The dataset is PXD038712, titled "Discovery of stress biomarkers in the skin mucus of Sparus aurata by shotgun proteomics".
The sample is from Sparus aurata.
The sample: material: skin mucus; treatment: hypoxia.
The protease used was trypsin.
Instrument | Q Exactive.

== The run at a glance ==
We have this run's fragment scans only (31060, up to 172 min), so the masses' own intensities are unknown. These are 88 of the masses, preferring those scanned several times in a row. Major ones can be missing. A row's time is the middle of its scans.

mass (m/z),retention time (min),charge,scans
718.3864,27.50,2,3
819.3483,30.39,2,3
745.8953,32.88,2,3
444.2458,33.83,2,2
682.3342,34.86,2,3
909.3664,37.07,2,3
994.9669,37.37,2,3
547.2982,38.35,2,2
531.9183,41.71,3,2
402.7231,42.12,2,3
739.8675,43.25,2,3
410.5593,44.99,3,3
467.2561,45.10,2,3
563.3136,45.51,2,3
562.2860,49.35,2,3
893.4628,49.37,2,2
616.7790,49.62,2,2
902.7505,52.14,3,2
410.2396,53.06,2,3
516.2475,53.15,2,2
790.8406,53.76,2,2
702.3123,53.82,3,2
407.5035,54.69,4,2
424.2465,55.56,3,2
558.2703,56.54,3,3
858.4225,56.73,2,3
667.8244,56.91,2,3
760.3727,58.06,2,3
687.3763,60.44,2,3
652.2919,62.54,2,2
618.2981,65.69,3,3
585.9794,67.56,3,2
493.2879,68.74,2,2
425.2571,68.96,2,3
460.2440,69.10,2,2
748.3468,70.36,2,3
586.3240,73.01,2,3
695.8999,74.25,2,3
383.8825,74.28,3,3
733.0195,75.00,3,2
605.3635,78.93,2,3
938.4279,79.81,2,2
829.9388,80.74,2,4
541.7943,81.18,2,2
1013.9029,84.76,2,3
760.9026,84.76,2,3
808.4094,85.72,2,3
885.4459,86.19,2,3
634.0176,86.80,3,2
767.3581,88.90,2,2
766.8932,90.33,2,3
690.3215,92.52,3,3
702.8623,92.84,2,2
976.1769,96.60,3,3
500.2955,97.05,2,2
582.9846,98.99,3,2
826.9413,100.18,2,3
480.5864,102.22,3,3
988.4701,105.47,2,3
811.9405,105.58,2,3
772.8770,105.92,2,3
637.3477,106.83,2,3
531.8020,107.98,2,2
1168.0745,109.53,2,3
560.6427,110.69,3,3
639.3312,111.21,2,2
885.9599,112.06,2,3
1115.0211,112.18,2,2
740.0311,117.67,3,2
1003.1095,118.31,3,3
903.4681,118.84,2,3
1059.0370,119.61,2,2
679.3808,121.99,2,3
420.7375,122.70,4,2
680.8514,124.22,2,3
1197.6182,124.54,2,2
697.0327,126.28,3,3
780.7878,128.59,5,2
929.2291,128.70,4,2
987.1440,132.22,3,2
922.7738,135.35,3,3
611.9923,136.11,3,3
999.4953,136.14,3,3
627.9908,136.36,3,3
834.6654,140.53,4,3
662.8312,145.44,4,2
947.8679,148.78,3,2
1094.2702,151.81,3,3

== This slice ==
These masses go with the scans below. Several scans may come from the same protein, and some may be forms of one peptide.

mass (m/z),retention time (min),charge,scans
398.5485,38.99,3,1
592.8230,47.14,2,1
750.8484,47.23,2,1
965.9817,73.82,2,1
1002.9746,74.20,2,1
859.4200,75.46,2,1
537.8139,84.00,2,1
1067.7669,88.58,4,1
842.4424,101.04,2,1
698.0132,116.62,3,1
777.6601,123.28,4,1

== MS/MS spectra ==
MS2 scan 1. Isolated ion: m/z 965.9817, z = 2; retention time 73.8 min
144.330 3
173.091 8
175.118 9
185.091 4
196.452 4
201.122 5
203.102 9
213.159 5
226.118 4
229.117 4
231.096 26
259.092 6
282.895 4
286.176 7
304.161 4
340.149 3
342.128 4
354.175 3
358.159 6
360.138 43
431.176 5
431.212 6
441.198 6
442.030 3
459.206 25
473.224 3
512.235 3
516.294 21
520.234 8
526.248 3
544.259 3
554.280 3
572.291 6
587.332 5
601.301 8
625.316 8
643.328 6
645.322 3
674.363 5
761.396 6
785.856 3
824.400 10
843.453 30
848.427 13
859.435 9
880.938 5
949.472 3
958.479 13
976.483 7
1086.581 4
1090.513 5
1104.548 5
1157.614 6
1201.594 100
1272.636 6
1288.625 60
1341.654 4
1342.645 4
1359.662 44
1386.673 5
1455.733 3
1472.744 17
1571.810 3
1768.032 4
Candidates, best first:
* TEEVLASPQQSSSAPMLR | 99%
Marked peaks:
- y_1+, 175.118
- y_4+, 516.294
- y_5+, 587.332
- y_6+, 674.363
- y_7+, 761.396
- y_8+, 848.427
- y_9+, 976.483
- y_10+, 1104.548
- y_11+, 1201.594
- y_11++, 601.301
- y_12+, 1288.625
- y_13+, 1359.662
- y_14+, 1472.744
- y_15+, 1571.810
- b_2+, 231.096
- b_3+, 360.138
- b_4+, 459.206
- b_5+, 572.291
- b_6+, 643.328
- y_9-H2O+, 958.479
- y_10-NH3++, 544.259
- y_13-H2O+, 1341.654
- y_13-NH3+, 1342.645
- y_14-NH3+, 1455.733
- b_3-H2O+, 342.128
- b_4-H2O+, 441.198
- b_5-H2O+, 554.280
- b_6-H2O+, 625.316
- a_2+, 203.102
- a_4+, 431.212
- internal SP, 185.091
- internal EV-CO, 201.122
- internal VL, 213.159
- internal PQ, 226.118
- internal EV, 229.117
- internal EE, 259.092
- internal EEV-H2O, 340.149
- internal PQQ, 354.175
- internal EEV, 358.159

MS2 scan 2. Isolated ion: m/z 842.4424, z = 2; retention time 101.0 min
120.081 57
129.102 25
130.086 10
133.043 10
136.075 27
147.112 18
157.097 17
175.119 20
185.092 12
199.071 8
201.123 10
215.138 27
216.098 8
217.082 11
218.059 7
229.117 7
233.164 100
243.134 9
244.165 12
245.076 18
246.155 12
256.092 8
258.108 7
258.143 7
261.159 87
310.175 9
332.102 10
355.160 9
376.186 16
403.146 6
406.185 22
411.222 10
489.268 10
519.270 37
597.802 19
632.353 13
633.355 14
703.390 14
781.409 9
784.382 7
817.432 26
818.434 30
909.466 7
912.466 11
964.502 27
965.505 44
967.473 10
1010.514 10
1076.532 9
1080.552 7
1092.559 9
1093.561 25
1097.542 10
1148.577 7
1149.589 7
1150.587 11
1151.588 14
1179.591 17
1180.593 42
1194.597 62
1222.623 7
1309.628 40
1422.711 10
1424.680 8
Candidates, best first:
* LFIDPSTQEQLTYK via the M+1 peak | 99%
Marked peaks:
- y_1+, 147.112
- y_2+, 310.175
- y_3+, 411.222
- y_6+, 781.409
- y_7+, 909.466
- y_8+, 1010.514
- y_9+, 1097.542
- y_10+, 1194.597
- y_10++, 597.802
- y_11+, 1309.628
- y_12+, 1422.711
- b_2+, 261.159
- b_4+, 489.268
- y_1-H2O+, 129.102
- y_1-NH3+, 130.086
- a_2+, 233.164
- internal PS-CO, 157.097
- internal PS, 185.092
- internal ID-CO, 201.123
- internal LT, 215.138
- internal ID, 229.117
- internal QE, 258.108
- internal FID, 376.186
- Imm-F, 120.081
- Imm-Y, 136.075

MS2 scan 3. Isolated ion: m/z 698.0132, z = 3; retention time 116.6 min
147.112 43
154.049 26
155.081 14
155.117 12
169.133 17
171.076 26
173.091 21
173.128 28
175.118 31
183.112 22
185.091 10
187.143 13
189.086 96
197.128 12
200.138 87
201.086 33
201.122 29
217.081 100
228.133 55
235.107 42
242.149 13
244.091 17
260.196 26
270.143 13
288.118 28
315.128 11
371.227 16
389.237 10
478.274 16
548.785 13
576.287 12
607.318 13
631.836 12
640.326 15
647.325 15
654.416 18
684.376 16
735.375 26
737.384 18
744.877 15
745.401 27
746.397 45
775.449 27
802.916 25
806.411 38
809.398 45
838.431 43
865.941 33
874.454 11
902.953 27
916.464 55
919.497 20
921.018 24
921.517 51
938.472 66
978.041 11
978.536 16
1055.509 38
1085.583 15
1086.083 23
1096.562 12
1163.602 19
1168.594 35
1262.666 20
Candidates, best first:
* SEAEADQVVFDRLQDELK | 99%
Marked peaks:
- y_1+, 147.112
- y_2+, 260.196
- y_3+, 389.237
- y_6+, 745.401
- y_9+, 1163.602
- y_10+, 1262.666
- y_10++, 631.836
- y_13++, 802.916
- y_14++, 838.431
- y_15++, 902.953
- y_16++, 938.472
- b_2+, 217.081
- b_3+, 288.118
- y_3-H2O+, 371.227
- a_2+, 189.086
- internal ADQ, 315.128

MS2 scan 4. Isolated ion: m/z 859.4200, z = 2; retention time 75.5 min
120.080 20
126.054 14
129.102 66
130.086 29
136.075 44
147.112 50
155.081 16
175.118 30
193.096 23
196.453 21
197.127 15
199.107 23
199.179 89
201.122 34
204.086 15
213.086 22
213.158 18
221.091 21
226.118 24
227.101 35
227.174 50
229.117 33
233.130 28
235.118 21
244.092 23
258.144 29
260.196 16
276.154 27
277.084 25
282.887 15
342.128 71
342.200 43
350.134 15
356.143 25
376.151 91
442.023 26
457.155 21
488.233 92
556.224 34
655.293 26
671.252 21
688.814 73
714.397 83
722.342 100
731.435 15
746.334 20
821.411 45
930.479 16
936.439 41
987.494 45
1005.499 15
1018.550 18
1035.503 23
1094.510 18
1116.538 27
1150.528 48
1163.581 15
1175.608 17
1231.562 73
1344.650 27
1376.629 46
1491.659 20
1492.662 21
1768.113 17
Candidates, best first:
* LLDPEDVDVPHPDEK | 99%
Marked peaks:
- y_1+, 147.112
- y_2+, 276.154
- y_4+, 488.233
- y_6+, 722.342
- y_7+, 821.411
- y_8+, 936.439
- y_9+, 1035.503
- y_10+, 1150.528
- y_12+, 1376.629
- y_12++, 688.814
- y_13+, 1491.659
- y_13++, 746.334
- b_2+, 227.174
- b_3+, 342.200
- y_1-H2O+, 129.102
- y_1-NH3+, 130.086
- y_2-H2O+, 258.144
- a_2+, 199.179
- internal DPE, 342.128
- internal DPED, 457.155
- internal PEDVD, 556.224
- internal PEDVDV, 655.293
- y_13+ M+1, 1492.662
Likely co-fragmented peptide: VEM(ox)IDEGSEPEEVIK (2+), giving b_2+ 229.117, y_2+ 260.196, b_3+ 376.151, y_6+ 714.397, y_8+ 930.479, y_9+ 987.494, y_10+ 1116.538, y_11+ 1231.562, y_12+ 1344.650

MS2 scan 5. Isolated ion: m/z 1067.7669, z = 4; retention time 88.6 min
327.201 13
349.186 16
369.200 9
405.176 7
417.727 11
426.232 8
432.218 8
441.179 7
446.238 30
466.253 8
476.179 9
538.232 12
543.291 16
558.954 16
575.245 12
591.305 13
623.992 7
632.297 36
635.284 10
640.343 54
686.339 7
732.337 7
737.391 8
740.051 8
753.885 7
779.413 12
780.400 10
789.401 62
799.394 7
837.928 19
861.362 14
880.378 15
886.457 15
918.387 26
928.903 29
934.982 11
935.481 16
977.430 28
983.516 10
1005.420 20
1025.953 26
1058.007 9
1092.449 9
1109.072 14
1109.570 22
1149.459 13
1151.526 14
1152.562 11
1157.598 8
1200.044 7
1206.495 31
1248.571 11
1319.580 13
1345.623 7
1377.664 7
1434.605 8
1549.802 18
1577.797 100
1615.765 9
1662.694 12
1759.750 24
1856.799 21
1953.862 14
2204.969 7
Candidates, best first: unidentified

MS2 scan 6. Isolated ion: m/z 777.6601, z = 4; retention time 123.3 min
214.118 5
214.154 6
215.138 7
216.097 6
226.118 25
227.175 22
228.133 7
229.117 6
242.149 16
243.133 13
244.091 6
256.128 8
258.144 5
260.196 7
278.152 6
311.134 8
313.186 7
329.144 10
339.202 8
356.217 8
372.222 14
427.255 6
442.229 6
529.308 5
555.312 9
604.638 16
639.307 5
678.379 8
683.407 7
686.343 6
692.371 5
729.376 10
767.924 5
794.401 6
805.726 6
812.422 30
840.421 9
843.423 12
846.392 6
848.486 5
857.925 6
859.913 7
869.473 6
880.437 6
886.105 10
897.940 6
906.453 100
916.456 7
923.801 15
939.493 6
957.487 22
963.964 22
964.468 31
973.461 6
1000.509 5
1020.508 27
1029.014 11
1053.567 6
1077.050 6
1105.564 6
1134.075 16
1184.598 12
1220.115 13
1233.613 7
Candidates, best first:
* LLEAQIATGGIIDPQESHRLPVETAYER via the M+1 peak | 99%
Marked peaks:
- y_5+, 639.307
- y_8+, 964.468
- y_12++, 729.376
- y_14++, 857.925
- y_15++, 906.453
- y_15+++, 604.638
- y_16++, 963.964
- y_17++, 1020.508
- y_18++, 1077.050
- y_19++, 1105.564
- y_20++, 1134.075
- y_21++, 1184.598
- y_22++, 1220.115
- b_2+, 227.175
- b_3+, 356.217
- b_4+, 427.255
- b_5+, 555.312
- y_15-NH3++, 897.940
- internal QI-CO, 214.154
- internal LE-CO, 215.138
- internal TGG, 216.097
- internal PQ, 226.118
- internal GGI, 228.133
- internal ID, 229.117
- internal QI, 242.149
- internal LE, 243.133
- internal EAQ-H2O, 311.134
- internal AQI, 313.186
- internal EAQ, 329.144
- internal LEAQ, 442.229

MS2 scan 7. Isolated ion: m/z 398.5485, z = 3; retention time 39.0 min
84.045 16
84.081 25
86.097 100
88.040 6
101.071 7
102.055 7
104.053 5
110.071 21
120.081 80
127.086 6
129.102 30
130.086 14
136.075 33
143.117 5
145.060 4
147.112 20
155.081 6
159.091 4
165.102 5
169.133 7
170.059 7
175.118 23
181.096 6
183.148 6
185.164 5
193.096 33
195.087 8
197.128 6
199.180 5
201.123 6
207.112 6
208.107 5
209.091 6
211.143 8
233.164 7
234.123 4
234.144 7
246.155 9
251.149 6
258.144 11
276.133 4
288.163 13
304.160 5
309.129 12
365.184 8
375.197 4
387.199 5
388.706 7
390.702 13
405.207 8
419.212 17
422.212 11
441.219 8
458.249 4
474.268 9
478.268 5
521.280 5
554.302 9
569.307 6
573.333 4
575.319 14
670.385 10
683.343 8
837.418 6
Candidates, best first:
* SGLVGPELHER | 99%
Marked peaks:
- y_1+, 175.118
- y_2+, 304.160
- y_3+, 441.219
- y_4+, 554.302
- y_5+, 683.343
- y_6++, 390.702
- y_7+, 837.418
- y_7++, 419.212
- b_2+, 145.060
- b_3+, 258.144
- Imm-E-H2O, 84.045
- Imm-L/I, 86.097
- Imm-E, 102.055
- Imm-H, 110.071

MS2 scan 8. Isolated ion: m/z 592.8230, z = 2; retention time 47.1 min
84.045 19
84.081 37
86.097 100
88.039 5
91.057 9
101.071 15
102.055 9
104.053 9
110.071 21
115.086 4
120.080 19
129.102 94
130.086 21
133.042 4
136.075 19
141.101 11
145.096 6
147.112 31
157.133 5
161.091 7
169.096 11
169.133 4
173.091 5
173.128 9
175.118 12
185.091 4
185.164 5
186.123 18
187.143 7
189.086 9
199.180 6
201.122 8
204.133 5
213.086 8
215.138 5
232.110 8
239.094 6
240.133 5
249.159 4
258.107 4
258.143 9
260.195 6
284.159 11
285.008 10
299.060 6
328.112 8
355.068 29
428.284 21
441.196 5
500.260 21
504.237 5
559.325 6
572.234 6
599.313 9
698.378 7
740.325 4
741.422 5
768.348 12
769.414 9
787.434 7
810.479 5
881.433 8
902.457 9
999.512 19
Candidates, best first:
* GKPDDIMPAIK | 99%
Marked peaks:
- y_1+, 147.112
- y_2+, 260.195
- y_4+, 428.284
- y_5+, 559.325
- y_7+, 787.434
- y_8+, 902.457
- y_9+, 999.512
- y_9++, 500.260
- b_2+, 186.123
- y_1-H2O+, 129.102
- y_1-NH3+, 130.086
- b_2-NH3+, 169.096
- b_7-NH3+, 740.325
- internal PDD, 328.112
- internal PDDI, 441.196
- internal PDDIM, 572.234
- Imm-K-NH3, 84.081
- Imm-L/I, 86.097
- Imm-D, 88.039
- Imm-M, 104.053

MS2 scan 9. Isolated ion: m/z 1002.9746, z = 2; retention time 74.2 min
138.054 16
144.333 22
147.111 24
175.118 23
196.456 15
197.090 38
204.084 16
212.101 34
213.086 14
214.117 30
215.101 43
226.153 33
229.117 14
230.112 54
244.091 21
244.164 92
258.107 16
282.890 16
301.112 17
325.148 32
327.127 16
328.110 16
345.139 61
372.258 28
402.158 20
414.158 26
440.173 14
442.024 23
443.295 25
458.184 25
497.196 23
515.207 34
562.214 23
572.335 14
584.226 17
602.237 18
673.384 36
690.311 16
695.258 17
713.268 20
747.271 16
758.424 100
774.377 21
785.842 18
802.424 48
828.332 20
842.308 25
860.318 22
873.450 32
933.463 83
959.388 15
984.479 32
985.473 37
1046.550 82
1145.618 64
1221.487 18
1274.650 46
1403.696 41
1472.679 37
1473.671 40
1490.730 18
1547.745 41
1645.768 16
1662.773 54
Candidates, best first:
* (ac)-ATQDGSEEVIMETEAKPK | 99%
Marked peaks:
- y_1+, 147.111
- y_2+, 244.164
- y_3+, 372.258
- y_4+, 443.295
- y_5+, 572.335
- y_6+, 673.384
- y_7+, 802.424
- y_8+, 933.463
- y_9+, 1046.550
- y_10+, 1145.618
- y_11+, 1274.650
- y_12+, 1403.696
- y_13+, 1490.730
- y_14+, 1547.745
- y_14++, 774.377
- y_15+, 1662.773
- b_2+, 215.101
- b_4+, 458.184
- b_5+, 515.207
- b_6+, 602.237
- b_8+, 860.318
- b_9+, 959.388
- y_2-H2O+, 226.153
- b_2-H2O+, 197.090
- b_3-H2O+, 325.148
- b_4-H2O+, 440.173
- b_5-H2O+, 497.196
- b_6-H2O+, 584.226
- b_7-H2O+, 713.268
- b_8-H2O+, 842.308
- internal TQ-H2O, 212.101
- internal EV, 229.117
- internal TQ, 230.112
- internal QD, 244.091
- internal QDG, 301.112
- internal TQD-H2O, 327.127
- internal TQD, 345.139
- internal TQDG, 402.158

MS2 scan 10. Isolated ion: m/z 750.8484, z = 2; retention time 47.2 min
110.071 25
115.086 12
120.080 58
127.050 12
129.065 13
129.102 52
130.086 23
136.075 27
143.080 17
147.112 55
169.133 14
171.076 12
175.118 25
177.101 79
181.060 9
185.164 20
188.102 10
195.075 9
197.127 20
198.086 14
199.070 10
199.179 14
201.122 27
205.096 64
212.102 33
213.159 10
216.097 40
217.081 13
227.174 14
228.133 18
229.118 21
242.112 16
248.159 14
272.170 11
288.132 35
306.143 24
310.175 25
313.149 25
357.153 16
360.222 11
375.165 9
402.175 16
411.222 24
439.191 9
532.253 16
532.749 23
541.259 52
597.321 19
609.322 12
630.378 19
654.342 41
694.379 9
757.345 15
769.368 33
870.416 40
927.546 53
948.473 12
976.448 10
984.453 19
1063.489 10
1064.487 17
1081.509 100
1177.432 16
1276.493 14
Candidates, best first:
* GFTNPNTN(deam)GSVTYK | 99%
Marked peaks:
- y_1+, 147.112
- y_2+, 310.175
- y_3+, 411.222
- y_5+, 597.321
- y_6+, 654.342
- y_7+, 769.368
- y_8+, 870.416
- y_9+, 984.453
- y_10+, 1081.509
- y_10++, 541.259
- b_2+, 205.096
- b_3+, 306.143
- y_1-H2O+, 129.102
- y_1-NH3+, 130.086
- y_10-H2O+, 1063.489
- y_10-NH3+, 1064.487
- y_10-H2O++, 532.253
- y_10-NH3++, 532.749
- b_3-H2O+, 288.132
- b_4-H2O+, 402.175
- a_2+, 177.101
- internal TN-CO, 188.102
- internal TN-H2O, 198.086
- internal TN(deam)-H2O, 199.070
- internal VT, 201.122
- internal NP, 212.102
- internal TN, 216.097
- internal TN(deam), 217.081
- internal TNP, 313.149
- Imm-F, 120.080
- Imm-Y, 136.075

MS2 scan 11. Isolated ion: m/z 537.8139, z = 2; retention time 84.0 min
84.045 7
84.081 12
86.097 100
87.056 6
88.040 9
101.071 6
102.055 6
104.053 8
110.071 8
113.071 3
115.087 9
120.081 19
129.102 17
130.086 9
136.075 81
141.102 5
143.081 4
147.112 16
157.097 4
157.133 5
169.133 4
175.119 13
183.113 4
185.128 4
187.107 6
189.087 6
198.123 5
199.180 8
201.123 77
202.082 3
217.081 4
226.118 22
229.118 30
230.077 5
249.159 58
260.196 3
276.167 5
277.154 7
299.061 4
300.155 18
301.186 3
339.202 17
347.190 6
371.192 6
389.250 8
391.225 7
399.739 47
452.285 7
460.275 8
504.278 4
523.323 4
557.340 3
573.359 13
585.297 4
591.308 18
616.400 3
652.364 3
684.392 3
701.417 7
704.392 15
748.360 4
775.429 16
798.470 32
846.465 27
Candidates, best first:
* YLPQLLAEK | 99%
Marked peaks:
- y_1+, 147.112
- y_3+, 347.190
- y_4+, 460.275
- y_5+, 573.359
- y_6+, 701.417
- y_7+, 798.470
- y_7++, 399.739
- b_2+, 277.154
- y_1-H2O+, 129.102
- y_1-NH3+, 130.086
- y_6-NH3+, 684.392
- y_7-NH3++, 391.225
- a_2+, 249.159
- internal LA-CO, 157.133
- internal LA, 185.128
- internal PQ-CO, 198.123
- internal PQ, 226.118
- internal LPQ, 339.202
- internal LPQL, 452.285
- internal PQLLA, 523.323
- internal PQLLAE, 652.364
- Imm-E-H2O, 84.045
- Imm-K-NH3, 84.081
- Imm-L/I, 86.097
- Imm-Q, 101.071
- Imm-E, 102.055
- Imm-Y, 136.075
Likely co-fragmented peptide: DIAALSDTIR (2+), giving y_1+ 175.119, b_2+ 229.118, b_3+ 300.155, b_4+ 371.192, y_3+ 389.250, y_4+ 504.278, y_5+ 591.308, y_6+ 704.392, y_7+ 775.429, y_8+ 846.465

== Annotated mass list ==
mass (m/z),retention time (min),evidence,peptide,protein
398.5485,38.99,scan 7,SGLVGPELHER,pleca
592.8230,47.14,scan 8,GKPDDIMPAIK,UBFD1
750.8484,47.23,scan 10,GFTNPNTN(deam)GSVTYK,pleca
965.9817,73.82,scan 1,TEEVLASPQQSSSAPMLR,pleca
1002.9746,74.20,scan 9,(ac)-ATQDGSEEVIMETEAKPK,UBFD1
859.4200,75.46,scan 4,LLDPEDVDVPHPDEK,pleca
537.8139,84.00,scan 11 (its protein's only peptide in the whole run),YLPQLLAEK,KHDRBS1 (rests on one peptide)
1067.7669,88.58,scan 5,unlabelled,-
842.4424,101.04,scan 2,LFIDPSTQEQLTYK via the M+1 peak,pleca
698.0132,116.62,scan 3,SEAEADQVVFDRLQDELK,pleca
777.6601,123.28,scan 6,LLEAQIATGGIIDPQESHRLPVETAYER via the M+1 peak,pleca

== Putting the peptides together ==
- Scans 1, 2, 3, 4, 6, 7 and 10: 7 peptides of Plectin (pleca, A0A671YRC3). These scans cover residues 409-423, 1248-1265, 1338-1355, 3054-3067, 3285-3295, 3712-3725 and 4241-4268 of its 4731 residues.
- Scans 8 and 9: 2 peptides of Ubiquitin family domain containing 1 (UBFD1, A0A671UF78). These scans cover residues 2-19 and 171-181 of its 283 residues.